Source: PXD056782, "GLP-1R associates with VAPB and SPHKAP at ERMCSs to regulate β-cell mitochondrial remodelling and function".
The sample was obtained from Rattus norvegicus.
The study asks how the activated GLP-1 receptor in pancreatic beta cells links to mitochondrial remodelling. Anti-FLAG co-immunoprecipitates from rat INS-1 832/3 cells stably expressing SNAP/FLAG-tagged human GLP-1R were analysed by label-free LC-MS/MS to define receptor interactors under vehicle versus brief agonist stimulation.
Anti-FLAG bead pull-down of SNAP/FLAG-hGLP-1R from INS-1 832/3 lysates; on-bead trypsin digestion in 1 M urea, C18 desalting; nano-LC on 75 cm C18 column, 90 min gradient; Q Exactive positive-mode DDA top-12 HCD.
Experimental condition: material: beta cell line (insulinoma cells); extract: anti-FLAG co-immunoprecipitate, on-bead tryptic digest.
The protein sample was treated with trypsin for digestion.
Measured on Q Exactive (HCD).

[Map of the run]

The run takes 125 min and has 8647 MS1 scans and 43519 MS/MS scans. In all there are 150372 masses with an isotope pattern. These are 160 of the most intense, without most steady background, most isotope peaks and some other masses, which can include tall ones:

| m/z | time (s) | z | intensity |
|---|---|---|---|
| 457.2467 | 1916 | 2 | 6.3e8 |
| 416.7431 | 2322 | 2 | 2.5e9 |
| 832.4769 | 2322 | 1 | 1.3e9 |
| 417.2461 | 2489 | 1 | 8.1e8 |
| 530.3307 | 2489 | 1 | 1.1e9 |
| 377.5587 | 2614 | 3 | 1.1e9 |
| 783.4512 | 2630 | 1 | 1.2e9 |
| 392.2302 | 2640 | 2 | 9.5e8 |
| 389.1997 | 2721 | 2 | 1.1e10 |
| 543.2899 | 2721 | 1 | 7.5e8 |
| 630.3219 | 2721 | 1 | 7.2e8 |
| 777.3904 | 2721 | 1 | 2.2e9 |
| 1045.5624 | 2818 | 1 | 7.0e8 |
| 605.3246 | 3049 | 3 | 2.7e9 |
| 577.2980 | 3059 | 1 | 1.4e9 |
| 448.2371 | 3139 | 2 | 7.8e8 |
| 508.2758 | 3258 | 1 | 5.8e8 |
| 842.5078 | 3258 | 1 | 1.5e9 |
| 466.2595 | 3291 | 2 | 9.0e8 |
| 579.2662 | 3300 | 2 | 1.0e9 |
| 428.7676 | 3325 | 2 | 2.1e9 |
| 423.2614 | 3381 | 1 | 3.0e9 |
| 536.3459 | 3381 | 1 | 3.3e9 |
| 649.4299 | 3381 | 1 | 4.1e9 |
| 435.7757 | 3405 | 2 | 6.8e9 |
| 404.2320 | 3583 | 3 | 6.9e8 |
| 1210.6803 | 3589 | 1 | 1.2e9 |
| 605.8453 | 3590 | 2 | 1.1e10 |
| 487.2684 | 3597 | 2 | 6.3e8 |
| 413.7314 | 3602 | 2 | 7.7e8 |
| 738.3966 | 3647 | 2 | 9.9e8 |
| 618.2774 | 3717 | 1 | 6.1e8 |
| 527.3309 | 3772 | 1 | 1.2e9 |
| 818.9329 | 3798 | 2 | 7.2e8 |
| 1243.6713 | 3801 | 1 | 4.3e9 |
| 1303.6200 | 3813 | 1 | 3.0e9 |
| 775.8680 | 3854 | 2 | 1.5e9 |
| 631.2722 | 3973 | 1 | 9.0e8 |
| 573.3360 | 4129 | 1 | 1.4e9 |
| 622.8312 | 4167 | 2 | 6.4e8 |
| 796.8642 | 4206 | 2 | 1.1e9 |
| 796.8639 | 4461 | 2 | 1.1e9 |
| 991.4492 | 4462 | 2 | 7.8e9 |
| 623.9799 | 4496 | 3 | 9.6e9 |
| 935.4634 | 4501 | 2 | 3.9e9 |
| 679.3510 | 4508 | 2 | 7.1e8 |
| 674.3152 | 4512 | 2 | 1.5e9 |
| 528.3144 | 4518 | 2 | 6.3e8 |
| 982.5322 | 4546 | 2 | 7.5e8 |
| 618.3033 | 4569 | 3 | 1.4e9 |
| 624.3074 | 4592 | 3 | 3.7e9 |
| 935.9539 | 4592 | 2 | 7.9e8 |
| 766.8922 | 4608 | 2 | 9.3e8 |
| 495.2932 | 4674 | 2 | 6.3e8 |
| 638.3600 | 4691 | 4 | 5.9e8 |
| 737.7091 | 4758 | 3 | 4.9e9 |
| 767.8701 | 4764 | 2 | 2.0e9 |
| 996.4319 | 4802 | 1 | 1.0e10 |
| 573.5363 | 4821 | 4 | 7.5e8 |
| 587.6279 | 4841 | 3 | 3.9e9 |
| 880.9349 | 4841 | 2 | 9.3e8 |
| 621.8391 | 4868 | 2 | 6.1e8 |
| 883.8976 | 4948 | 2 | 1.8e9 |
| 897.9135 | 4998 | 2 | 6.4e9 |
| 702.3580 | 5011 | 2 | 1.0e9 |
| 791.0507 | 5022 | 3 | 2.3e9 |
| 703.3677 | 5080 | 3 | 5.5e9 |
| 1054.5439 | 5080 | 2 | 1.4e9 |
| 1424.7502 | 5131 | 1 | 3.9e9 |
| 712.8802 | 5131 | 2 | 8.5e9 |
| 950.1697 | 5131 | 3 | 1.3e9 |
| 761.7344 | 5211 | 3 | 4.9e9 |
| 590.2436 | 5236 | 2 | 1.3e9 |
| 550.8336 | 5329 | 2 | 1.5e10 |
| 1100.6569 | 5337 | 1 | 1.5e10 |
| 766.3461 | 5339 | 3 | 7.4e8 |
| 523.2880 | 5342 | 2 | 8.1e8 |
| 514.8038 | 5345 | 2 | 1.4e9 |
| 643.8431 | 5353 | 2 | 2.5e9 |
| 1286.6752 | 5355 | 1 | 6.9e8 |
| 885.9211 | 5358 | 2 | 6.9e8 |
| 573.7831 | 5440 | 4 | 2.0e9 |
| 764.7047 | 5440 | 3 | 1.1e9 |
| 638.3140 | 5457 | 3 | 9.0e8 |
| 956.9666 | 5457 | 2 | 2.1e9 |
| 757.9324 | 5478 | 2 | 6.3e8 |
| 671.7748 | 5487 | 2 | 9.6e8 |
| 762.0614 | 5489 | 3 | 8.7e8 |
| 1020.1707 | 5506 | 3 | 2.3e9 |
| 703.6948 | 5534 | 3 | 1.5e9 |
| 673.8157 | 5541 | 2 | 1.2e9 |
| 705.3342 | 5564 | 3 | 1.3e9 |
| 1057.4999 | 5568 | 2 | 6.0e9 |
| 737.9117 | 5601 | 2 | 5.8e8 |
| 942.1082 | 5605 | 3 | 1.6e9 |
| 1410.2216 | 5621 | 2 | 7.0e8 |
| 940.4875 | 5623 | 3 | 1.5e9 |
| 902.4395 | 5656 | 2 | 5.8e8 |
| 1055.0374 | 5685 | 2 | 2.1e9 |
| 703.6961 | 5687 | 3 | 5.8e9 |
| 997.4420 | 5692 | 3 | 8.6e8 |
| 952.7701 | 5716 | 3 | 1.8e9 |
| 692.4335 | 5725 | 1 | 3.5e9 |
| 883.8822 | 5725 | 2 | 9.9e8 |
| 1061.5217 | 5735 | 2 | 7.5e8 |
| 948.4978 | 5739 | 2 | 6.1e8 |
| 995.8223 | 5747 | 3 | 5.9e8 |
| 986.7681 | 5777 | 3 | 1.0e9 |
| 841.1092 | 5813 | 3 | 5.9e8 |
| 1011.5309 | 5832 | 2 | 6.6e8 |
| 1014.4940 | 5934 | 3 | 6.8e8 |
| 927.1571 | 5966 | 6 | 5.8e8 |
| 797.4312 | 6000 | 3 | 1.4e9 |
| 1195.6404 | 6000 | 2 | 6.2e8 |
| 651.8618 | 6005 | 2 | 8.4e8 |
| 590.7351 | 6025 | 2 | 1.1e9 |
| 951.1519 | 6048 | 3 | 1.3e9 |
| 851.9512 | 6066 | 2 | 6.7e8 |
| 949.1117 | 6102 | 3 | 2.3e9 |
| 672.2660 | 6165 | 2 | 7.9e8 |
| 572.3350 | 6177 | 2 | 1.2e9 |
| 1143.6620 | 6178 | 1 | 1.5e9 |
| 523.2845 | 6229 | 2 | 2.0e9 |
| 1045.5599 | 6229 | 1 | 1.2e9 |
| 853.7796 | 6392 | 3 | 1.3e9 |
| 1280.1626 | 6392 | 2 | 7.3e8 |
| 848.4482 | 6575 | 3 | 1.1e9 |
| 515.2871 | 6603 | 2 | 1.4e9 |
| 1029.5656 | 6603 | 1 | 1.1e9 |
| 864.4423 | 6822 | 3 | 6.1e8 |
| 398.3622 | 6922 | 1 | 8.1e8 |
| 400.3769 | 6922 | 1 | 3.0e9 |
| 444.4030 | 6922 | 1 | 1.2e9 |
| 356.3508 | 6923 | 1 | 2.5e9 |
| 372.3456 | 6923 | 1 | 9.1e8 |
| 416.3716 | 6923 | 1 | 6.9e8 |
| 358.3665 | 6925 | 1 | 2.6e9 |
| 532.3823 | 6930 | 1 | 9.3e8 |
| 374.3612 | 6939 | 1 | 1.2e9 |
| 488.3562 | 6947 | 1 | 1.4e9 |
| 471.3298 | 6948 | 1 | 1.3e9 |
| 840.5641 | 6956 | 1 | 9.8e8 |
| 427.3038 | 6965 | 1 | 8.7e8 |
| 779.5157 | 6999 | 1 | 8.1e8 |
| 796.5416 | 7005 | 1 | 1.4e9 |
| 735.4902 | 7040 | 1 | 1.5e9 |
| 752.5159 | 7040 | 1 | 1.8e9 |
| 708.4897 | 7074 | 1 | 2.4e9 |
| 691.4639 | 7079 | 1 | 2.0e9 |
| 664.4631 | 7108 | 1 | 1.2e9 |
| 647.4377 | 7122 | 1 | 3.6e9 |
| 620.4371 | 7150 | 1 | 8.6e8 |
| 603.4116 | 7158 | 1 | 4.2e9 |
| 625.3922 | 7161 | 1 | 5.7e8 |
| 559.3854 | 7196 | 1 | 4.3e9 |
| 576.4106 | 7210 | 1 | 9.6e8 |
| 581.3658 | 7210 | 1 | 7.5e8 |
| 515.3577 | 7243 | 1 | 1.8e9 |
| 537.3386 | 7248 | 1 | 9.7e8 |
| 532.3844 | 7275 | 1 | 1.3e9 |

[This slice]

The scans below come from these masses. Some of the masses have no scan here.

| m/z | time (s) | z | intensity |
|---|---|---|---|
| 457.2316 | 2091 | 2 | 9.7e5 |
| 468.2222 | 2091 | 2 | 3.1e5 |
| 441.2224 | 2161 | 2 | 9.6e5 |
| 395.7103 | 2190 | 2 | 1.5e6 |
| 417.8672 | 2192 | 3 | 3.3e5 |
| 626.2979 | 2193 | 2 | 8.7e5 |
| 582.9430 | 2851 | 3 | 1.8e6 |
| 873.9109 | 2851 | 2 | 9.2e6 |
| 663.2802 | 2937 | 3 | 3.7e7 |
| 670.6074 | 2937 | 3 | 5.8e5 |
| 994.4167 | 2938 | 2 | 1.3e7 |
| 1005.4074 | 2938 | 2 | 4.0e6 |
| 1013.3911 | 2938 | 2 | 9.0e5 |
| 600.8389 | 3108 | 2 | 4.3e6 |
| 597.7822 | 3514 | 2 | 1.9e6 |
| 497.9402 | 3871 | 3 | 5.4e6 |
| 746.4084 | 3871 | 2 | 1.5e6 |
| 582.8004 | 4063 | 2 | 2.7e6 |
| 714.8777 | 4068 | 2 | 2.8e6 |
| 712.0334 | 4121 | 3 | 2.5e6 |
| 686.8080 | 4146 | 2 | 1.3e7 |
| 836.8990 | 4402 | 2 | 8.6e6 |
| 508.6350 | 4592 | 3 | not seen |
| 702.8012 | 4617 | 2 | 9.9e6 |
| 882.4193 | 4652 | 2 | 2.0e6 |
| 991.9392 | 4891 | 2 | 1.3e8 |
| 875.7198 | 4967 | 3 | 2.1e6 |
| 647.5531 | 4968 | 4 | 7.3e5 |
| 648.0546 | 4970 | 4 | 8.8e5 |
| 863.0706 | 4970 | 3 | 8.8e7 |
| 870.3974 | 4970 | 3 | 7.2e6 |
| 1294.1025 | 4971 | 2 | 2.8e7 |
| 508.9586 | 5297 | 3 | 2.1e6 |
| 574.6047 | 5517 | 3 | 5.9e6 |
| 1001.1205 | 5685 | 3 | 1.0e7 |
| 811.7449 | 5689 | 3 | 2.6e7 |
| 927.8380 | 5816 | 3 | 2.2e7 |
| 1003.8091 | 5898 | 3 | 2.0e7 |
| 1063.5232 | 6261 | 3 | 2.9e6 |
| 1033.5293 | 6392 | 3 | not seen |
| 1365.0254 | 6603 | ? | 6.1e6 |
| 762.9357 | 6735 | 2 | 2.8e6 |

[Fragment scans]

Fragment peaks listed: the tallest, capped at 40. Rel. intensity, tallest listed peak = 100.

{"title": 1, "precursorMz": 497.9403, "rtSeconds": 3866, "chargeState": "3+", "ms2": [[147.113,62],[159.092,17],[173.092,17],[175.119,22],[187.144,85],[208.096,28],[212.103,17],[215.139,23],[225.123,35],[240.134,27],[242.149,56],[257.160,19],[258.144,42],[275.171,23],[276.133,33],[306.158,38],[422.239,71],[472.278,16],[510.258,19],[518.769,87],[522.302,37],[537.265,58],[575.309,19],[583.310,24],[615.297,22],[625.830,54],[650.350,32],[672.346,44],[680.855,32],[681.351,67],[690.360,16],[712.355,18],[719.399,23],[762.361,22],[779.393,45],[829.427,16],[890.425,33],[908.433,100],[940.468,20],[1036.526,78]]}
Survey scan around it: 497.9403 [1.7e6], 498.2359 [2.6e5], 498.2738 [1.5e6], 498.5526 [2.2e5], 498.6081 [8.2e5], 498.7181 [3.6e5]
Suggested sequence: LQTLKEELDFQK 0.99
Labelled peaks: y7 908.433, y8++ 518.769, int(TL-CO) 187.144, y8 1036.526, y3 422.239, y11-NH3++ 681.351, y1 147.113, y4 537.265, b2 242.149, y10++ 625.830, y6 779.393, y2-NH3 258.144, b2-NH3 225.123, int(FQ) 276.133, y7-H2O 890.425, y5 650.350, y11-H2O++ 680.855, int(TL) 215.139, y2 275.171, y6-NH3 762.361, y9++ 575.309, y2-H2O 257.160, y8-NH3++ 510.258, int(TLKE) 472.278

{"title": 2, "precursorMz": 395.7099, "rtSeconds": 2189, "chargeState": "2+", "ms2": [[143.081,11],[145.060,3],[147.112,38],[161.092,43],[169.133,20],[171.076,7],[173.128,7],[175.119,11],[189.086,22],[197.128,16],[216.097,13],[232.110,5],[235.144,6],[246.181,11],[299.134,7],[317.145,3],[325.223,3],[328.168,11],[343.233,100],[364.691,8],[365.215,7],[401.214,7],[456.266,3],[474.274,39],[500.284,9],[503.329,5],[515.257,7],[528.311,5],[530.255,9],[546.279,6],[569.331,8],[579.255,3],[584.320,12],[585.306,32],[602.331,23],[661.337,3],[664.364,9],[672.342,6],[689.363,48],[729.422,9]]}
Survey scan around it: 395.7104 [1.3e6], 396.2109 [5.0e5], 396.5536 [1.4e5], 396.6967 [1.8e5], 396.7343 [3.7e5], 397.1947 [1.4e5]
Suggested sequence: TSQMPVK 0.99
Labelled peaks: y3 343.233, y6 689.363, a2 161.092, y4 474.274, y1 147.112, y5-NH3 585.306, y5 602.331, b2 189.086, int(PV-CO) 169.133, int(PV) 197.128, int(SQ) 216.097, int(MPV) 328.168, y2 246.181, b2-H2O 171.076, b3-H2O 299.134, y6-NH3 672.342, b3 317.145, y4-H2O 456.266, y3-H2O 325.223

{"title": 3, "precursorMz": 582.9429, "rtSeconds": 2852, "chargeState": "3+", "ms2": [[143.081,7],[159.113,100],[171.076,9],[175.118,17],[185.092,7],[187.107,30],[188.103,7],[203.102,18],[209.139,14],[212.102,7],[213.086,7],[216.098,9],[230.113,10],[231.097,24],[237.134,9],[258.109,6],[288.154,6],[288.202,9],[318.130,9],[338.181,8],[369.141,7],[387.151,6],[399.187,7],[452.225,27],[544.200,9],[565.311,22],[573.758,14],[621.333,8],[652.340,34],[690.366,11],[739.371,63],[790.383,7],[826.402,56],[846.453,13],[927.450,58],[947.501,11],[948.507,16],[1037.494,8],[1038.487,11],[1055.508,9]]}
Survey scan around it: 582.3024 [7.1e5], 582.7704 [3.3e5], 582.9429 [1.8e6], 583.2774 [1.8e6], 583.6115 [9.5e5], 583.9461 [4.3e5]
Suggested sequence: SVTESSTQTSSSINYR 0.99
Labelled peaks: a2 159.113, y6 739.371, y8 927.450, y7 826.402, y5 652.340, b2 187.107, y3 452.225, int(TE) 231.097, y4 565.311, int(TE-CO) 203.102, y1 175.118, y9-NH3 1038.487, int(TQ) 230.113, int(TES) 318.130, y9 1055.508, y2 338.181, y9-H2O 1037.494, int(TQ-H2O) 212.102, b4-H2O 399.187, int(TE-H2O) 213.086, b3 288.154

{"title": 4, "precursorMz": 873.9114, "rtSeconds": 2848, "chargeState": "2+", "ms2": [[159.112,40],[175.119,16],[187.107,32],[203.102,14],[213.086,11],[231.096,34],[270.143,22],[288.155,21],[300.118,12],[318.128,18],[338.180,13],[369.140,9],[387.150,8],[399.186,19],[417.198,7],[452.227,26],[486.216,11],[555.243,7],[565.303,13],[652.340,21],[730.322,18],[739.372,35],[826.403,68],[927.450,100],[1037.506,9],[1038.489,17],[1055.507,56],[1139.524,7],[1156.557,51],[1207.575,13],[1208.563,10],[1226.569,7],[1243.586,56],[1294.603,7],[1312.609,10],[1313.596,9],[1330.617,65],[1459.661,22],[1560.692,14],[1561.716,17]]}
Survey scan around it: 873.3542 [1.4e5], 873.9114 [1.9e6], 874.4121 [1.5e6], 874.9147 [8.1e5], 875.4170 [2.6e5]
The same neutral mass as scan 3, at another charge and at about the same time. Recurring here: that scan's y2, y3, y4, y5, y6, y7, y8 and y9.
Suggested sequence: SVTESSTQTSSSINYR 0.99
Labelled peaks: y8 927.450, y7 826.403, y12 1330.617, y11 1243.586, y9 1055.507, y10 1156.557, a2 159.112, y6 739.372, int(TE) 231.096, b2 187.107, y3 452.227, y13 1459.661, b3-H2O 270.143, b3 288.155, y5 652.340, b4-H2O 399.186, int(TES) 318.128, y9-NH3 1038.489, y1 175.119, int(TE-CO) 203.102, y2 338.180, y4 565.303, int(TES-H2O) 300.118, int(TE-H2O) 213.086, b5-H2O 486.216, y12-H2O 1312.609, y9-H2O 1037.506, y12-NH3 1313.596, b4 417.198, y11-NH3 1226.569, y10-NH3 1139.524

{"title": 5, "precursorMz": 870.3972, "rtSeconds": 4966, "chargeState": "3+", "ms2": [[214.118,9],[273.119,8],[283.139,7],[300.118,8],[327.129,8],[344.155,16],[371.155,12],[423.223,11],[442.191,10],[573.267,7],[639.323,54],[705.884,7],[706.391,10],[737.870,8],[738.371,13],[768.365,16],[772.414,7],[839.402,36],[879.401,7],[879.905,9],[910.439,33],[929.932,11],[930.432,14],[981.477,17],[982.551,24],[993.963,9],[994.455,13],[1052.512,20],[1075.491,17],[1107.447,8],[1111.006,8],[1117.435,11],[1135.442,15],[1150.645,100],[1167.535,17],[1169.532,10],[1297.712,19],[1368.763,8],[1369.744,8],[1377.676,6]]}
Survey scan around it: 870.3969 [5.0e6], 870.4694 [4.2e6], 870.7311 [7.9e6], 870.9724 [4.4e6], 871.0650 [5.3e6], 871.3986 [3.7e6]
Suggested sequence: unassigned

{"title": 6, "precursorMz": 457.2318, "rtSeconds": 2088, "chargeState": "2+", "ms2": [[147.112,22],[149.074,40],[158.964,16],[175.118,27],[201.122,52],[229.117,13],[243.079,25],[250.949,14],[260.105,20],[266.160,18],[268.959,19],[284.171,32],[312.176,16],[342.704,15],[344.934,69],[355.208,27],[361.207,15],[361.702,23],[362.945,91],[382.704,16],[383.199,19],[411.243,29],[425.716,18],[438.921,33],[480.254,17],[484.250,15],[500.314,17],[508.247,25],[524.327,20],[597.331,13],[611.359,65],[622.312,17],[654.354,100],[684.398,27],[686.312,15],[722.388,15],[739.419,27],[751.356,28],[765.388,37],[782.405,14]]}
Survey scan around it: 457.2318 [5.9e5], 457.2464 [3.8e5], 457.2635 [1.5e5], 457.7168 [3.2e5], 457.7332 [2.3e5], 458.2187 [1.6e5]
Suggested sequence: MQGLEAHK 0.99
Labelled peaks: y6 654.354, y7-NH3 765.388, y2 284.171, y3 355.208, b2-NH3 243.079, y1 147.112, b2 260.105, y7-NH3++ 383.199, y2-H2O 266.160, y7-H2O++ 382.704, y4 484.250, y7 782.405, y5 597.331

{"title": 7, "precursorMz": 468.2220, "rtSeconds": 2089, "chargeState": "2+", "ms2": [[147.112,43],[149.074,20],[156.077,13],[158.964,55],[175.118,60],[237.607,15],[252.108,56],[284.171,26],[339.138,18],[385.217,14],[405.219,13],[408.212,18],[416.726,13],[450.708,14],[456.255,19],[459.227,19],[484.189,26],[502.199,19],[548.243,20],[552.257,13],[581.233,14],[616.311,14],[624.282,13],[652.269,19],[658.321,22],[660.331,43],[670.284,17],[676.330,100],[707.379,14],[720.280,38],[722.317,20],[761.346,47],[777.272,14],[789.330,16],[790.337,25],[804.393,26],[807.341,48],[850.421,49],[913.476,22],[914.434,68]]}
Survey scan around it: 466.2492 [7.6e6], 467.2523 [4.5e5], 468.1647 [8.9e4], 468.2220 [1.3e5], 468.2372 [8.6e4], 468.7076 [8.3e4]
Relative to scan 6, this peptide measures about 21.98 Da heavier. The peaks in common include scan 6's y1 and y2. Moved by the same mass: that scan's y6 to 676.330, y7 to 804.393.
Suggested sequence: MQGLEAHK with a sodium ion in place of a proton (+21.982 Da) (unlocalised) 0.90
Labelled peaks: y6 676.330, y1 147.112, y2 284.171, y7 804.393, y6-H2O 658.321, b6 652.269, b7 789.330, b5 581.233

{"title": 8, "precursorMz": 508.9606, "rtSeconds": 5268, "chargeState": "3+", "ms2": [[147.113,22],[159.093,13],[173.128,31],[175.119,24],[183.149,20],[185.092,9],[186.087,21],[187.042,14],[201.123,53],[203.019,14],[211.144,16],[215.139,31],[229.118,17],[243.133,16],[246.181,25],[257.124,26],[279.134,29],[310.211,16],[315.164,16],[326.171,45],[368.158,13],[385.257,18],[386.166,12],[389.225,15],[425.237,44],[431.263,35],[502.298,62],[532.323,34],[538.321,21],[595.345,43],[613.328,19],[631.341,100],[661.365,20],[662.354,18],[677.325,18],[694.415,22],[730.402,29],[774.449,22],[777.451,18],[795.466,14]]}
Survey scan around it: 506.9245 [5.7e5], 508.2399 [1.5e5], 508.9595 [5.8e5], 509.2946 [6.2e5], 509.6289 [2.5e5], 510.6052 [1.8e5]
Suggested sequence: DPIVIGVTVEAGQVK 0.99
Labelled peaks: y6 631.341, y5 502.298, int(VT) 201.123, b3 326.171, b4 425.237, b6 595.345, y4 431.263, int(VT-CO) 173.128, y7 730.402, int(AGQ) 257.124, y2 246.181, b7 694.415, y1 147.113, int(GQ) 186.087, b5 538.321, int(PI-CO) 183.149, y6-H2O 613.328, b8-H2O 777.451, int(VE) 229.118, int(PIV) 310.211, int(PI) 211.144, b8 795.466, int(EAGQ) 386.166, a2 185.092

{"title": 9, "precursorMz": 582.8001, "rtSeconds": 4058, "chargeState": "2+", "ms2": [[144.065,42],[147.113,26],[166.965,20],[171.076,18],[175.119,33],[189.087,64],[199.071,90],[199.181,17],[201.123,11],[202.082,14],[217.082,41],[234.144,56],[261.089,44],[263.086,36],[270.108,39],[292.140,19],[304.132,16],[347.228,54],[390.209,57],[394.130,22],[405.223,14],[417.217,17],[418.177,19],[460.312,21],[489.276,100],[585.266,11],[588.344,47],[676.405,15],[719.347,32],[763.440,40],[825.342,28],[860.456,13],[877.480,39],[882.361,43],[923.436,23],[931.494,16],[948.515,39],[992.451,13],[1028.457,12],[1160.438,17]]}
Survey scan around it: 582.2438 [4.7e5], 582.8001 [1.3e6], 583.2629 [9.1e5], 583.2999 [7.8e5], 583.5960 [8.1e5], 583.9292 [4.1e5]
Suggested sequence: DTANSCLIISK 0.99
Labelled peaks: b2-H2O 199.071, a2 189.087, y2 234.144, y3 347.228, b2 217.082, y7 763.440, y8 877.480, b3-H2O 270.108, y9 948.515, y1 147.113, y4 460.312, int(NSCL) 418.177, int(SCLI) 417.217, y9-NH3 931.494, int(SCL) 304.132, y6 676.405, int(NS) 202.082, y8-NH3 860.456, int(IS) 201.123

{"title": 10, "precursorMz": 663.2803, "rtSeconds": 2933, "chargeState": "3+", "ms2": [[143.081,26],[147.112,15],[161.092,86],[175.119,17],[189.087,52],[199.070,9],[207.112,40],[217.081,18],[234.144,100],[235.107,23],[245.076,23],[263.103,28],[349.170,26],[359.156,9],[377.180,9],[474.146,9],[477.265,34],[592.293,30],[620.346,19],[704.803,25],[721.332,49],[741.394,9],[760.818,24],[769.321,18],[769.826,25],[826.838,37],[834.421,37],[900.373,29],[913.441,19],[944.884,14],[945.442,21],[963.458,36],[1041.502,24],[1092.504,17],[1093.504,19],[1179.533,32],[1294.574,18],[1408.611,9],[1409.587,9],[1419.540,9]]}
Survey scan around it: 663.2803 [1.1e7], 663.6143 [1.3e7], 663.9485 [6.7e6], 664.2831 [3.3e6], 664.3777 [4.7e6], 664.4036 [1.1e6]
Suggested sequence: TSFDENDSEELEDKDSK 0.99
Labelled peaks: y2 234.144, a2 161.092, b2 189.087, y6 721.332, int(SF-CO) 207.112, y7 834.421, y14++ 826.838, y8 963.458, y4 477.265, y10 1179.533, y5 592.293, y15++ 900.373, int(FD) 263.103, y3 349.170, y12++ 704.803, y13++ M+1 769.826, y13-NH3++ 760.818, int(SF) 235.107, int(DE) 245.076, y8-H2O 945.442, y9 M+1 1093.504, y11 1294.574, int(SE) 217.081, y13++ 769.321, y9 1092.504, y1 147.112, y12 1408.611, int(SE-H2O) 199.070, int(DEND) 474.146, int(DKD) 359.156

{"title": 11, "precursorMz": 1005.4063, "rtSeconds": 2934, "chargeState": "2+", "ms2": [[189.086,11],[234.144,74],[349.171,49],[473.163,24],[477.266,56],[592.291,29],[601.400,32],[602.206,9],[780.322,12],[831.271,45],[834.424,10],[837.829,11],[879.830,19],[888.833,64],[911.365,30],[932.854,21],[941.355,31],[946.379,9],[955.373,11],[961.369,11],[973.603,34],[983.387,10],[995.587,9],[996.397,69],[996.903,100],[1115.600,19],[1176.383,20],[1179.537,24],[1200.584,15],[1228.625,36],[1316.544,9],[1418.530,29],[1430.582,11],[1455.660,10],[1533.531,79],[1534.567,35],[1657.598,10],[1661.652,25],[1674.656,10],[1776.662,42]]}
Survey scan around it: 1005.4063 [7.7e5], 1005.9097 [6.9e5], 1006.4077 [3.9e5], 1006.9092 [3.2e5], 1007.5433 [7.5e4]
Relative to scan 10, the neutral mass is about 21.98 Da heavier. Recurring here: that scan's b2, y2, y3, y4, y5, y7 and y10. Shifted by that mass, divided by the ion's charge: scan 10's y11 to 1316.544, y12 to 1430.582, y13++ to 780.322, y14++ to 837.829, y15++ to 911.365.
Suggested sequence: TSFDENDSEELEDKDSK, carrying a sodium ion in place of a proton (+21.982 Da) at an undetermined site 0.90
Labelled peaks: prec-NH3++ 996.903, b13 1533.531, y2 234.144, prec-H2O++ 996.397, b15++ 888.833, y4 477.266, y3 349.171, b7 831.271, b15 1776.662, y15++ 911.365, b12 1418.530, y5 592.291, b14 1661.652, y10 1179.537, b10 1176.383, b15-H2O++ 879.830, y13++ 780.322, y12 1430.582, y14++ 837.829, b2 189.086, y14 1674.656, y7 834.424, y16-NH3++ 946.379, y11 1316.544

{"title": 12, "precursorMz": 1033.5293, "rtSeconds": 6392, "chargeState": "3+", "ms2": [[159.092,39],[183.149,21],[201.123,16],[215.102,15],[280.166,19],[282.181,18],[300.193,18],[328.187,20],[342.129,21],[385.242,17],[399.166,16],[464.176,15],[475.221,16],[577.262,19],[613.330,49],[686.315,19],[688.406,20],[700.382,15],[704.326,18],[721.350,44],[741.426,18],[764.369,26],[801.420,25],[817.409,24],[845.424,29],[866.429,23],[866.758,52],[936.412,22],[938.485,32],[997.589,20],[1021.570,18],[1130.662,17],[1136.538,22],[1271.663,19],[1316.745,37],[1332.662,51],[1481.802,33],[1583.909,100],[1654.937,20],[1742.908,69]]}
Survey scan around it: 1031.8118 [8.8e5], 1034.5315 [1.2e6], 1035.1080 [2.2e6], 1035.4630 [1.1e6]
Suggested sequence: ETWLSQGENQDLTLPLSYSFVSVQNLK isolated at M+2 0.60
Labelled peaks: imm W 159.092, y13 1481.802, y6 688.406, y11 1271.663, y9 1021.570, b3-H2O 399.166

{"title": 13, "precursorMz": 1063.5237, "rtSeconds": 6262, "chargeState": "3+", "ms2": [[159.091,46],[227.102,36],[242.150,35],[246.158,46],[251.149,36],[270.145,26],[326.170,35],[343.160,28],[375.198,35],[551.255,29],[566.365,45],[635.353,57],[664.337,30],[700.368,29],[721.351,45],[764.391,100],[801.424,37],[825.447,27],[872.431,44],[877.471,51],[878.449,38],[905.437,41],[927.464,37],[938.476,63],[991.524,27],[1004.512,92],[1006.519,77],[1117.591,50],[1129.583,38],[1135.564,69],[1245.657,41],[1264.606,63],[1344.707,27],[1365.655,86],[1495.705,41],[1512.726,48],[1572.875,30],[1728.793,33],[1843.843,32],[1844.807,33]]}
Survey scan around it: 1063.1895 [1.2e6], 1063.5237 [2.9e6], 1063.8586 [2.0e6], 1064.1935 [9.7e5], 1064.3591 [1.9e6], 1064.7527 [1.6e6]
Suggested sequence: LHPDLQSNVLQVDSEFTEEEIEFLEAR isolated at M+1 0.99
Labelled peaks: y6 764.391, b9 1004.512, y11 1365.655, y8 1006.519, y9 1135.564, y10 1264.606, y5 635.353, y7 877.471, b10 1117.591, y12 1512.726, y2 246.158, y12-NH3 1495.705, b8 905.437, b11 1245.657, b2 251.149, int(LQ) 242.150, int(PDL) 326.170, y3 375.198, y14 1728.793, y15 1843.843, int(QVD) 343.160, b12 1344.707

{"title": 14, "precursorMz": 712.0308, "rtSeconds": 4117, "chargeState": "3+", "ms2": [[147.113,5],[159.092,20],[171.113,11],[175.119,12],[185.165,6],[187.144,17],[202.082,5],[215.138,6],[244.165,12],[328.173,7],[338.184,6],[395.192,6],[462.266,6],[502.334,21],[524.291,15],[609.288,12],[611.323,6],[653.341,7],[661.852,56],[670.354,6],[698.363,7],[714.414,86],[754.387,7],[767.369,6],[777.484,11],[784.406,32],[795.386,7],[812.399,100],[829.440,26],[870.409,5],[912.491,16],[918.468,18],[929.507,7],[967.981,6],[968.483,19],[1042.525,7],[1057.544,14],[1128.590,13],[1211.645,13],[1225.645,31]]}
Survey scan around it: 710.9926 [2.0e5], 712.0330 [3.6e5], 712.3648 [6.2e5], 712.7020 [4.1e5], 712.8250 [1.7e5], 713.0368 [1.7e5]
Suggested sequence: RGNPVSSNPPAEVDPDTILR 0.90
Labelled peaks: b8 812.399, y6 714.414, y12++ 661.852, a8 784.406, y11 1225.645, y7 829.440, y4 502.334, int(TI-CO) 187.144, b5 524.291, y9 1057.544, y10 1128.590, int(PPAEVD) 609.288, y1 175.119, b13++ 653.341, b3 328.173, b7 698.363, b6 611.323, int(PPAE) 395.192, int(TI) 215.138, int(SN) 202.082

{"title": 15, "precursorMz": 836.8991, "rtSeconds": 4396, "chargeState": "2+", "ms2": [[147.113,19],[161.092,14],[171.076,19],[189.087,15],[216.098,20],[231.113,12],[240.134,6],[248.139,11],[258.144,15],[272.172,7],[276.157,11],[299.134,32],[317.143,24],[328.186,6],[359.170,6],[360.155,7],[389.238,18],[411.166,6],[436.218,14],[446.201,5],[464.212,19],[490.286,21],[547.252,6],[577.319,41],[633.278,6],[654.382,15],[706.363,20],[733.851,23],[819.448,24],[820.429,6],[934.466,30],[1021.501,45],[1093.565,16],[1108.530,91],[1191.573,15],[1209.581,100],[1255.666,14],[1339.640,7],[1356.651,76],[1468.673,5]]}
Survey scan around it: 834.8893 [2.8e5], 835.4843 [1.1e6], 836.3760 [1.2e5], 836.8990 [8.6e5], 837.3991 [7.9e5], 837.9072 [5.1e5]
Suggested sequence: TSQFTSSDLESTLEK 0.99
Labelled peaks: y11 1209.581, y10 1108.530, y12 1356.651, y9 1021.501, y5 577.319, b3-H2O 299.134, y8 934.466, y7 819.448, b3 317.143, y13-H2O++ 733.851, y4 490.286, y6 706.363, int(SQ) 216.098, y1 147.113, b4 464.212, b2-H2O 171.076, y3 389.238, y2-H2O 258.144, y11-H2O 1191.573, b2 189.087, a4 436.218, a2 161.092, y2 276.157, b5-H2O 547.252, b4-H2O 446.201

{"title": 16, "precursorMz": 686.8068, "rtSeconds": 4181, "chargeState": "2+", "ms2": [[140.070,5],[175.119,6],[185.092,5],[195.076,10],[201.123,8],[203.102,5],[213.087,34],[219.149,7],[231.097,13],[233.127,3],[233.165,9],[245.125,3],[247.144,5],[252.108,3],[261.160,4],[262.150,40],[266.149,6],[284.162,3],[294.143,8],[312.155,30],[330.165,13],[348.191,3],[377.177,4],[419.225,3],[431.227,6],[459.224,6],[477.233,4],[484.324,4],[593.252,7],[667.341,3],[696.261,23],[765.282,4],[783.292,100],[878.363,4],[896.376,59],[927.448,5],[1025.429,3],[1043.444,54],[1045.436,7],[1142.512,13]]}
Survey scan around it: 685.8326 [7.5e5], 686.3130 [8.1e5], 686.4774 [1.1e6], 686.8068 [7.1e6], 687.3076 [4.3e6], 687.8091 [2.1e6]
Suggested sequence: ETVFLSCSEDSR 0.99
Labelled peaks: y7 783.292, y8 896.376, y9 1043.444, y2 262.150, b2-H2O 213.087, b3-H2O 312.155, y6 696.261, b2 231.097, b3 330.165, y10 1142.512, int(FL-CO) 233.165, int(TV) 201.123, y5 593.252, int(VF-CO) 219.149, y1 175.119, b4-H2O 459.224, a2 203.102, int(VF) 247.144, b4 477.233, int(FL) 261.160, y7-H2O 765.282, y3 377.177, y8-H2O 878.363, int(TVF) 348.191, y2-NH3 245.125, y9-H2O 1025.429

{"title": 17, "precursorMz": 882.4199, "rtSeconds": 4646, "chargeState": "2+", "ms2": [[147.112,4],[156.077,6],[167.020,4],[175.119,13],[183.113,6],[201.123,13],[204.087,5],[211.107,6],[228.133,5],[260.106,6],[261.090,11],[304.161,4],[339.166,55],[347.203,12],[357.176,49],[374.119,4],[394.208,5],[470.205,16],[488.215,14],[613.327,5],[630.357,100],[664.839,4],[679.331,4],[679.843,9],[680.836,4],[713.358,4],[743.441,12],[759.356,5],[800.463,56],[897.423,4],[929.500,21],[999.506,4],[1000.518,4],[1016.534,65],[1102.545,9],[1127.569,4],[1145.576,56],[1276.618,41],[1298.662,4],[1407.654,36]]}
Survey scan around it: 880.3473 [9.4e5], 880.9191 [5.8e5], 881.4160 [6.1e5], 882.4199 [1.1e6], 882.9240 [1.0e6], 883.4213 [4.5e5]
Suggested sequence: EVQMMESEGLPSVTAR 0.99
Labelled peaks: y6 630.357, y10 1016.534, y8 800.463, y11 1145.576, b3-H2O 339.166, b3 357.176, y12 1276.618, y13 1407.654, y9 929.500, b4-H2O 470.205, b4 488.215, y1 175.119, a2 201.123, y3 347.203, y7 743.441, int(ME) 261.090, b2-H2O 211.107, int(QM) 260.106, int(VQ) 228.133, y14-H2O++ 759.356, y6-NH3 613.327, y11-H2O 1127.569, y10-NH3 M+1 1000.518, y10-NH3 999.506

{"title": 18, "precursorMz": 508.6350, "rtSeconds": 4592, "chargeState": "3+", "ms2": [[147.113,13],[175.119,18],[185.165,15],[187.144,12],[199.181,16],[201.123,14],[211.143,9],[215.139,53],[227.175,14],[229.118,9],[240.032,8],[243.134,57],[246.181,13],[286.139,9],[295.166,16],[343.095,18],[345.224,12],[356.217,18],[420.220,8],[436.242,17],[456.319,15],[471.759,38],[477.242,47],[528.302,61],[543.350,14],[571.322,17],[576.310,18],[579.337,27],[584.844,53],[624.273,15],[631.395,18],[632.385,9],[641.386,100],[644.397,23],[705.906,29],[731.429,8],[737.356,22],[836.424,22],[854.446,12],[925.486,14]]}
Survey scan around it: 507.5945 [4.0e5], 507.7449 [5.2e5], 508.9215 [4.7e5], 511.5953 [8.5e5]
Suggested sequence: LELLLAGSRPELGR 0.99
Labelled peaks: y12++ 641.386, y10++ 528.302, b2 243.134, y11++ 584.844, a2 215.139, y9++ 471.759, y13++ 705.906, y1 175.119, b3 356.217, y8++ 436.242, y5 571.322, int(LL-CO) 199.181, y9-NH3 925.486, int(LL) 227.175, y8-NH3 854.446, y3 345.224, y12-H2O++ 632.385

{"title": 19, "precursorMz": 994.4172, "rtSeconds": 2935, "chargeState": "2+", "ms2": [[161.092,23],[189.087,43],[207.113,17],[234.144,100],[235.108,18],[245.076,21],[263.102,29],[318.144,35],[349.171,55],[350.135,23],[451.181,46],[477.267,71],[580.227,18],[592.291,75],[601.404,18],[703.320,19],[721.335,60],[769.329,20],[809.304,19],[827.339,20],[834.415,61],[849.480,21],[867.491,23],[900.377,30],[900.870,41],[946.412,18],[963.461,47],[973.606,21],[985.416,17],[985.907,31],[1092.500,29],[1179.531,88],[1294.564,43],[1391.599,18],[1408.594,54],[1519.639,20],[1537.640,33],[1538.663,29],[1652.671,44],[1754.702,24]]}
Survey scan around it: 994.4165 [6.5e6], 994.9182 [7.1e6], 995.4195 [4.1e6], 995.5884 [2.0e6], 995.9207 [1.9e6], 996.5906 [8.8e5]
The same neutral mass as scan 10, at another charge and at about the same time. Shared peaks include scan 10's y7, y8, y9, y10, y11, y12, y13++ and y15++.
Suggested sequence: TSFDENDSEELEDKDSK 0.99
Labelled peaks: y2 234.144, y10 1179.531, y5 592.291, y4 477.267, y7 834.415, y6 721.335, y3 349.171, y12 1408.594, y8 963.461, b4 451.181, y14 1652.671, b2 189.087, y11 1294.564, y15++ M+1 900.870, b3-H2O 318.144, y13 1537.640, prec-NH3++ 985.907, y15++ 900.377, int(FD) 263.102, y9 1092.500, b15 1754.702, a2 161.092, int(SFD) 350.135, int(DE) 245.076, y13-H2O 1519.639, y13++ 769.329, y6-H2O 703.320, b7 809.304, y12-NH3 1391.599, int(SF) 235.108, b5 580.227, prec-H2O++ 985.416, int(SF-CO) 207.113

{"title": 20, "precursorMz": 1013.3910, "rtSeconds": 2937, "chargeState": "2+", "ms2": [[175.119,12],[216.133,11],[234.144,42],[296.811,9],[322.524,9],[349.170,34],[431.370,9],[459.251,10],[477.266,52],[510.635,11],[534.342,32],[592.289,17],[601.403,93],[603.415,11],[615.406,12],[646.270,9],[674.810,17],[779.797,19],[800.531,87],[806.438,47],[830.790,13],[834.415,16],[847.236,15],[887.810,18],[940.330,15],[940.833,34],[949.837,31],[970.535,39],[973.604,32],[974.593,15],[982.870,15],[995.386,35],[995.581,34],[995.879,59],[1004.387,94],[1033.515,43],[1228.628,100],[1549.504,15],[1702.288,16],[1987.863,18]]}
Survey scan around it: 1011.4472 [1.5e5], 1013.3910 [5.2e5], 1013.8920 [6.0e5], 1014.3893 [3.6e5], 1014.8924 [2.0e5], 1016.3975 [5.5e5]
Suggested sequence: TSFDENDSEELEDKDSK and a calcium ion in place of two protons (+37.947 Da), position not fixed by the fragments 0.40
Labelled peaks: prec-H2O++ 1004.387, y4 477.266, y2 234.144, y3 349.170, b16++ M+1 940.833, b15-H2O++ 887.810, y5 592.289, y7 834.415, b16++ 940.330, b13 1549.504, b7 847.236, b14-NH3++ 830.790, y2-H2O 216.133, y4-H2O 459.251

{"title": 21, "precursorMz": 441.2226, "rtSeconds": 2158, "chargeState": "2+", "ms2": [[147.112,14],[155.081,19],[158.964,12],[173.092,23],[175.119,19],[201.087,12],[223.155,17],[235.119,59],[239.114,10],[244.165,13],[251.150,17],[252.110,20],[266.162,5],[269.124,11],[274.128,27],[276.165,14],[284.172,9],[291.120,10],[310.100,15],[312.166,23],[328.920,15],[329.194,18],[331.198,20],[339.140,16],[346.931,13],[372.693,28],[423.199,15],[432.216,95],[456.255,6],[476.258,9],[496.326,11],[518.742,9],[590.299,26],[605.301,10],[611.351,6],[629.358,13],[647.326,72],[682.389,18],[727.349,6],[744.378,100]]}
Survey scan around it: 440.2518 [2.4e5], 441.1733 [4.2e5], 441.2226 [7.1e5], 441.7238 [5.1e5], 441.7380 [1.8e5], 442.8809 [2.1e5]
Suggested sequence: HPGNFPGR 0.99
Labelled peaks: y7 744.378, prec-H2O++ 432.216, y6 647.326, b2 235.119, y7++ 372.693, b3-H2O 274.128, y5 590.299, y3-NH3 312.166, int(PG) 155.081, y1 175.119, y3 329.194, int(PGN) 269.124, y4 476.258, y7-NH3 727.349

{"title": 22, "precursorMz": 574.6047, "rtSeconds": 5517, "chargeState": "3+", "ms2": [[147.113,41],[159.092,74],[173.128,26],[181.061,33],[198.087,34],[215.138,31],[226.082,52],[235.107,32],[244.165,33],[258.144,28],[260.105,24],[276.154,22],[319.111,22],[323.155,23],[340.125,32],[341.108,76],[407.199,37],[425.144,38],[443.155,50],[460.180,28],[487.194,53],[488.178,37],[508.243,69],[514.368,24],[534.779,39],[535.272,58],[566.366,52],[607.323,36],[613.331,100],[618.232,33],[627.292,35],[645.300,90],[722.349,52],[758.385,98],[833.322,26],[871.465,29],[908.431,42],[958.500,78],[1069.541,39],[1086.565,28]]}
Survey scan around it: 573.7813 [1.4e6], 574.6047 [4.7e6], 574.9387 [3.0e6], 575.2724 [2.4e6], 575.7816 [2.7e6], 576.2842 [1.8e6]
Suggested sequence: QNDFMQSILHTMEK 0.99
Labelled peaks: y6 758.385, y5 645.300, y8 958.500, b3-NH3 341.108, y4 508.243, y9-NH3++ 535.272, b4-H2O 487.194, b2-NH3 226.082, y1 147.113, y9-H2O++ 534.779, y9-NH3 1069.541, y3 407.199, b4-NH3 488.178, y5-H2O 627.292, b5-H2O 618.232, b3-H2O 340.125, y7 871.465, y2-H2O 258.144, y9 1086.565, b7-H2O 833.322, int(MQ) 260.105, y5++ 323.155, y2 276.154

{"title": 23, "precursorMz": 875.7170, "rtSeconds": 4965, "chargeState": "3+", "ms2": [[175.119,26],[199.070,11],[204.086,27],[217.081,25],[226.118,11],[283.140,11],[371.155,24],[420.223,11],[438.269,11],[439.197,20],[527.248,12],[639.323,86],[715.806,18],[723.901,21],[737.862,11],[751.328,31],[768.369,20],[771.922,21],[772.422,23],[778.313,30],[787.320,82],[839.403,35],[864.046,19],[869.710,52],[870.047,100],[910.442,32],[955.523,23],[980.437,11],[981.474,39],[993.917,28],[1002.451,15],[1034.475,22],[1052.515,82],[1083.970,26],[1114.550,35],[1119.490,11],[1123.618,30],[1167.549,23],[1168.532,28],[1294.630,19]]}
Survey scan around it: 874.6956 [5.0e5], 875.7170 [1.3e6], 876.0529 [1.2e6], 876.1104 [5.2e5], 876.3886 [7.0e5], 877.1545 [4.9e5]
Suggested sequence: unidentified

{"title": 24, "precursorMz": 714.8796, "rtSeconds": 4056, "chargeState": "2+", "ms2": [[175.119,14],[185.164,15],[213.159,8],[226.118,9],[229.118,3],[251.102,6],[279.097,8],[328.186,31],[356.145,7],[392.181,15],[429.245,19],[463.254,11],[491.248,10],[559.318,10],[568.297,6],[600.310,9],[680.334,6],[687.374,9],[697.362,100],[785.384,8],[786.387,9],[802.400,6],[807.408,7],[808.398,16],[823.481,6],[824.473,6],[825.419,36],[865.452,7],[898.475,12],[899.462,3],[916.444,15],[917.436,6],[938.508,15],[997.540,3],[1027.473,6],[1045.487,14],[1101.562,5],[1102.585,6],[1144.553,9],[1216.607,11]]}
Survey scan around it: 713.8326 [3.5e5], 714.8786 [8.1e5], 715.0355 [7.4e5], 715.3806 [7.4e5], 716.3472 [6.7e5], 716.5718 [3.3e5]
Suggested sequence: VLDYIQPPAQER 0.99
Labelled peaks: y6 697.362, y7 825.419, b3 328.186, y7-NH3 808.398, y8 938.508, int(LDY) 392.181, a2 185.164, y1 175.119, a4 463.254, y10 1216.607, b4 491.248, int(QP) 226.118, y5 600.310, b2 213.159, int(DY) 279.097, y7-H2O 807.408, y6-NH3 680.334, int(DY-CO) 251.102, y9 1101.562, b9 997.540, int(LD) 229.118

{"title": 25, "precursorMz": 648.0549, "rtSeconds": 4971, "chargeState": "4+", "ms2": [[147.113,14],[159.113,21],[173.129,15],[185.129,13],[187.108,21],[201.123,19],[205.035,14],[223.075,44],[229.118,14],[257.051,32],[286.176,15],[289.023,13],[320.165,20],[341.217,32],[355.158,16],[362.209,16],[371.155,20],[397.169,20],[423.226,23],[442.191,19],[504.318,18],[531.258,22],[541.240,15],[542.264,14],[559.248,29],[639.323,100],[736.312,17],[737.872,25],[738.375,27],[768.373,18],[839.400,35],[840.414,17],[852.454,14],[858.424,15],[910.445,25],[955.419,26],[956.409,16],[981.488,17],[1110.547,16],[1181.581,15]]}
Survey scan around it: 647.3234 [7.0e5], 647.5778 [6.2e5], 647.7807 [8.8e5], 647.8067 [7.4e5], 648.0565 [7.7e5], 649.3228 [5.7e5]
Suggested sequence: ESTAAYQTSSSPPIDAAAAEPYGFR isolated at M+2 0.90
Labelled peaks: y5 639.323, y7 839.400, y14++ M+1 738.375, y14++ 737.872, y8 910.445, int(PPID) 423.226, y5++ 320.165, b4-H2O 371.155, b5-H2O 442.191, y6 768.373, y9 981.488, y4 542.264

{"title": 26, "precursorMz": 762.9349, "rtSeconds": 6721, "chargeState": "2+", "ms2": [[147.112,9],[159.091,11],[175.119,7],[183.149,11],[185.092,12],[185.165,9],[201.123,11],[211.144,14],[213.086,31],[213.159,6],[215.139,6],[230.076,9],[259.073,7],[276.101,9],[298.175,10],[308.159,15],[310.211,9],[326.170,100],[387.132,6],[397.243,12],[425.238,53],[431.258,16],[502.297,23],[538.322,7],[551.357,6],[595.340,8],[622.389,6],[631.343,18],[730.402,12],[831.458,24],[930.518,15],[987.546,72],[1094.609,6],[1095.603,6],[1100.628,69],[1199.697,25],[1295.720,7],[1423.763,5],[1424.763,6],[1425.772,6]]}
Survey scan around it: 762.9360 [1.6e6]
Same neutral mass as scan 8, at another charge, but 24 min later. The peaks in common include scan 8's b4, b5, b6, y1, y4, y5, y6 and y7.
Suggested sequence: DPIVIGVTVEAGQVK 0.99
Labelled peaks: b3 326.170, y10 987.546, y11 1100.628, b4 425.238, b2 213.086, y12 1199.697, y8 831.458, y5 502.297, y6 631.343, y4 431.258, y9 930.518, b3-H2O 308.159, int(PI) 211.144, a4 397.243, y7 730.402, a2 185.092, int(VT) 201.123, int(PI-CO) 183.149, a3 298.175, int(IV-CO) 185.165, int(PIV) 310.211, y1 147.112, b6 595.340, b5 538.322, b11 M+1 1095.603, int(IV) 213.159, b11 1094.609

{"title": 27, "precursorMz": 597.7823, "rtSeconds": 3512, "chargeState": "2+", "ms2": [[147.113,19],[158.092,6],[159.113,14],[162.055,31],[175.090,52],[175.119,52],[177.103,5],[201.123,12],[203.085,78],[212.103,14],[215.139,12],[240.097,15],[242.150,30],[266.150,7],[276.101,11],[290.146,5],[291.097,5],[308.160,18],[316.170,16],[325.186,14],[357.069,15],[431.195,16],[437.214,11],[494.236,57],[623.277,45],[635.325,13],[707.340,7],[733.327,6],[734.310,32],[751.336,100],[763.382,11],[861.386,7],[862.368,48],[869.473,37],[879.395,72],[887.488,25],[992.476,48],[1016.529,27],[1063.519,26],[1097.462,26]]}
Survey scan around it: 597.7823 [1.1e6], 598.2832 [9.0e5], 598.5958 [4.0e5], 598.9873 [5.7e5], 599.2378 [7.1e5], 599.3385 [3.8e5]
Suggested sequence: MALQQEGFDR 0.99
Labelled peaks: y6 751.336, b2 203.085, y7 879.395, y4 494.236, y1 175.119, a2 175.090, y8 992.476, y7-NH3 862.368, y5 623.277, y6-NH3 734.310, int(LQ) 242.150, y9 1063.519, y7-H2O++ 431.195, b3 316.170, y3 437.214, y7-H2O 861.386, y6-H2O 733.327, y1-NH3 158.092, y2 290.146

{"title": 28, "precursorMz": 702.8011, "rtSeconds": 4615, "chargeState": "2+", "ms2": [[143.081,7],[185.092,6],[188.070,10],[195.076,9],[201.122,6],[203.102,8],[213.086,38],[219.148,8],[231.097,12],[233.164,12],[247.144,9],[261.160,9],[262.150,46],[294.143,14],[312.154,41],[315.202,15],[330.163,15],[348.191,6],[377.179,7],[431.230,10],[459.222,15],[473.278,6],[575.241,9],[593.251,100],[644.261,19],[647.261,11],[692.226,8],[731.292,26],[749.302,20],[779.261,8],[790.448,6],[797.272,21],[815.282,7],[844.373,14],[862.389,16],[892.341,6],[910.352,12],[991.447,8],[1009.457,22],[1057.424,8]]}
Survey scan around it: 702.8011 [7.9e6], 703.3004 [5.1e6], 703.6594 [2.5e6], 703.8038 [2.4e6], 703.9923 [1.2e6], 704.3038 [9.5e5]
Relative to scan 16, this peptide measures about 31.99 Da heavier. Shared peaks include scan 16's b2, b3, y2, y3 and y5. Moved by the same mass: scan 16's y7 to 815.282.
Suggested sequence: ETVFLSC(+31.99)SEDSR 0.90
Labelled peaks: y5 593.251, y2 262.150, b3-H2O 312.154, b2-H2O 213.086, y7-H2O 797.272, b4-H2O 459.222, b3 330.163, b2 231.097, int(FL-CO) 233.164, y8-H2O 910.352, int(VF) 247.144, int(FL) 261.160, y5-H2O 575.241, int(VF-CO) 219.148, a2 203.102, y9-H2O 1057.424, y7 815.282, y3 377.179, int(TV) 201.122, int(TVF) 348.191

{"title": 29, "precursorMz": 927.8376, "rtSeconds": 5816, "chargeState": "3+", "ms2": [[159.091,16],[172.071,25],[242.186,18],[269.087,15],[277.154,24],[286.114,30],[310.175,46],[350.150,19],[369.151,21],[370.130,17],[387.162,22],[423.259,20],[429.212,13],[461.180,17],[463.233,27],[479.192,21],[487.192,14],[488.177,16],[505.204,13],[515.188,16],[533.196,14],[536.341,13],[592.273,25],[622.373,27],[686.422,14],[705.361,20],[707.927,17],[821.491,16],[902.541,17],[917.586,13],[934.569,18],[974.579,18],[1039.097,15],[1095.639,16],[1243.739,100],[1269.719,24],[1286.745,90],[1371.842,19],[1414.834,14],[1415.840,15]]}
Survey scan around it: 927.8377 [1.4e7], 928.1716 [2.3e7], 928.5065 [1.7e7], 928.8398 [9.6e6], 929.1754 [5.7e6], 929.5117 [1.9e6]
Suggested sequence: no reliable match

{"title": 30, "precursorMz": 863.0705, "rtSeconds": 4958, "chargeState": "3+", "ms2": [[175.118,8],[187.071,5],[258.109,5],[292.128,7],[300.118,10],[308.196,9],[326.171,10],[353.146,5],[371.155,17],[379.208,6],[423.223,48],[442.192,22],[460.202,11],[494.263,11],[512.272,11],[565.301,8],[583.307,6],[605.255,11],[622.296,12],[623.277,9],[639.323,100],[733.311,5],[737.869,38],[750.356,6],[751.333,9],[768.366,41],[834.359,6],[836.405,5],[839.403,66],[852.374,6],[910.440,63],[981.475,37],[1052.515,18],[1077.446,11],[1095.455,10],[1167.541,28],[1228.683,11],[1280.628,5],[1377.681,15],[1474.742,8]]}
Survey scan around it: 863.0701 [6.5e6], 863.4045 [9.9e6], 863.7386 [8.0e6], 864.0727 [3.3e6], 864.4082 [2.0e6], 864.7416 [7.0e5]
Suggested sequence: ESTAAYQTSSSPPIDAAAAEPYGFR 0.99
Labelled peaks: y5 639.323, y7 839.403, y8 910.440, int(PPID) 423.223, y6 768.366, y14++ 737.869, y9 981.475, y11 1167.541, b5-H2O 442.192, y10 1052.515, b4-H2O 371.155, y13 1377.681, y5-NH3 622.296, int(PPIDA) 494.263, b5 460.202, b6-H2O 605.255, b11-H2O 1095.455, b3-H2O 300.118, int(PID) 326.171, int(PPI) 308.196, int(PPIDAA) 565.301, y14 1474.742, y1 175.118, int(YQ) 292.128, b8 852.374, y6-H2O 750.356, b8-H2O 834.359, y3 379.208, y12 1280.628, b7-H2O 733.311, int(DAA) 258.109, int(DA) 187.071

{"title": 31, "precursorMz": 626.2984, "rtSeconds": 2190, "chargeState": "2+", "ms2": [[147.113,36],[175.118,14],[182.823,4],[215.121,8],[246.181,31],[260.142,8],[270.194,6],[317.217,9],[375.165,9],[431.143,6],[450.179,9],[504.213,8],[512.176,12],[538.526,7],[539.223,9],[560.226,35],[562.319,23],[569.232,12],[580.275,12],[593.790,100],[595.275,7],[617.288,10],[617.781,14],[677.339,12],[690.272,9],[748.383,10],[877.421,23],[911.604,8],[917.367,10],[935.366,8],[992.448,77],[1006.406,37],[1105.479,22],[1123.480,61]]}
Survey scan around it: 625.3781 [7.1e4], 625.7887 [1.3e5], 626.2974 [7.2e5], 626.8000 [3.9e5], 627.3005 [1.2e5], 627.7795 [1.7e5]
Suggested sequence: KMDEADASSAVK 0.99
Labelled peaks: y10 992.448, y11 1123.480, b10 1006.406, y1 147.113, y2 246.181, y9 877.421, y6 562.319, b11 1105.479, prec-NH3++ 617.781, y7 677.339, b9-H2O 917.367, prec-H2O++ 617.288, y8 748.383, b6 690.272, b3 375.165, y3 317.217, b9 935.366, b4 504.213, b2 260.142

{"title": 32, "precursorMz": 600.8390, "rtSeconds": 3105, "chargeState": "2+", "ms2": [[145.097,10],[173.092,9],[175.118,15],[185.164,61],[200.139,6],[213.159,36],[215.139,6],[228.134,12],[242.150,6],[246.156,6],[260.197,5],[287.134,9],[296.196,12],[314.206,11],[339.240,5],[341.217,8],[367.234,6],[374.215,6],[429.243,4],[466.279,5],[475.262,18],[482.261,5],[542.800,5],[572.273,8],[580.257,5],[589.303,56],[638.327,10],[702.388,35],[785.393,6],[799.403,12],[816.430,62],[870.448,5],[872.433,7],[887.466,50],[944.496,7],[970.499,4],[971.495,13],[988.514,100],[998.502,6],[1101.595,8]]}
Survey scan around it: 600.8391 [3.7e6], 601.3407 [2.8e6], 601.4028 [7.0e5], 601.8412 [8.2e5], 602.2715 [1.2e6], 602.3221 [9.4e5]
Suggested sequence: VLTANLNTQAR 0.99
Labelled peaks: y9 988.514, y7 816.430, a2 185.164, y5 589.303, y8 887.466, b2 213.159, y6 702.388, y4 475.262, y1 175.118, y9-NH3 971.495, b3-H2O 296.196, y7-NH3 799.403, int(NL) 228.134, b3 314.206, int(TA-CO) 145.097, int(TA) 173.092, int(TAN) 287.134, y10 1101.595, y5-NH3 572.273, int(LT) 215.139, y3 374.215, int(NL-CO) 200.139, b4-H2O 367.234, y2 246.156, b5-NH3 482.261, y9-H2O 970.499

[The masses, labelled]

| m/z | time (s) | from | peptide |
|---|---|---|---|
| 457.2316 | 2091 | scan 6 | MQGLEAHK |
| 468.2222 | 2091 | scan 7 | MQGLEAHK plus a sodium ion in place of a proton (+21.982 Da), site not determined |
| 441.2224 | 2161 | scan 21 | HPGNFPGR |
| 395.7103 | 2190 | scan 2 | TSQMPVK |
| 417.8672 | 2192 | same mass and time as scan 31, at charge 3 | KMDEADASSAVK |
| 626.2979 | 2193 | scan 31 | KMDEADASSAVK |
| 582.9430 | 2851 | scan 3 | SVTESSTQTSSSINYR |
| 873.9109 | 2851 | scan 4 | SVTESSTQTSSSINYR |
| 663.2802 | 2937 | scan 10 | TSFDENDSEELEDKDSK |
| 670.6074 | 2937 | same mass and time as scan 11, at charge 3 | TSFDENDSEELEDKDSK + a sodium ion in place of a proton (+21.982 Da) (site open) |
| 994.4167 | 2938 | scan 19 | TSFDENDSEELEDKDSK |
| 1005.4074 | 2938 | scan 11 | TSFDENDSEELEDKDSK and a sodium ion in place of a proton (+21.982 Da), position not fixed by the fragments |
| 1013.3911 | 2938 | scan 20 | TSFDENDSEELEDKDSK plus a calcium ion in place of two protons (+37.947 Da), site not determined (only a guess) |
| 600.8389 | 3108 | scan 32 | VLTANLNTQAR |
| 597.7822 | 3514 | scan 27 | MALQQEGFDR |
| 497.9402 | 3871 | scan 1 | LQTLKEELDFQK |
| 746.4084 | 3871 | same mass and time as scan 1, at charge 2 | LQTLKEELDFQK |
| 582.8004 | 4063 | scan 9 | DTANSCLIISK |
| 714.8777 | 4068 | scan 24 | VLDYIQPPAQER |
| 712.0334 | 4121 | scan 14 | RGNPVSSNPPAEVDPDTILR |
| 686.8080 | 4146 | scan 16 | ETVFLSCSEDSR |
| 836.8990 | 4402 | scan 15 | TSQFTSSDLESTLEK |
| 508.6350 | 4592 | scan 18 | LELLLAGSRPELGR |
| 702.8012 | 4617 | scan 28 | ETVFLSC(+31.99)SEDSR |
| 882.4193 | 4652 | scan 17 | EVQMMESEGLPSVTAR |
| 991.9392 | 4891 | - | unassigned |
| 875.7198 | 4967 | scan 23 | unassigned |
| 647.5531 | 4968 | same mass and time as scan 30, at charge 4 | ESTAAYQTSSSPPIDAAAAEPYGFR |
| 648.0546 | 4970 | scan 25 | ESTAAYQTSSSPPIDAAAAEPYGFR isolated at M+2 |
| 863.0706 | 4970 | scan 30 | ESTAAYQTSSSPPIDAAAAEPYGFR |
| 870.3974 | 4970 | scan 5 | unassigned |
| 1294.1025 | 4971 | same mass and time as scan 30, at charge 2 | ESTAAYQTSSSPPIDAAAAEPYGFR |
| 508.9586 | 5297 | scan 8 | DPIVIGVTVEAGQVK |
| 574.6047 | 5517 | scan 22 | QNDFMQSILHTMEK |
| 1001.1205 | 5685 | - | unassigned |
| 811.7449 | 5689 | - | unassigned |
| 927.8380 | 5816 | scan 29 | unassigned |
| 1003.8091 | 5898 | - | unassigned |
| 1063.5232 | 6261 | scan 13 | LHPDLQSNVLQVDSEFTEEEIEFLEAR isolated at M+1 |
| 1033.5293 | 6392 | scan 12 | ETWLSQGENQDLTLPLSYSFVSVQNLK isolated at M+2 (uncertain) |
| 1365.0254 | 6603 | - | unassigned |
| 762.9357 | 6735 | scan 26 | DPIVIGVTVEAGQVK |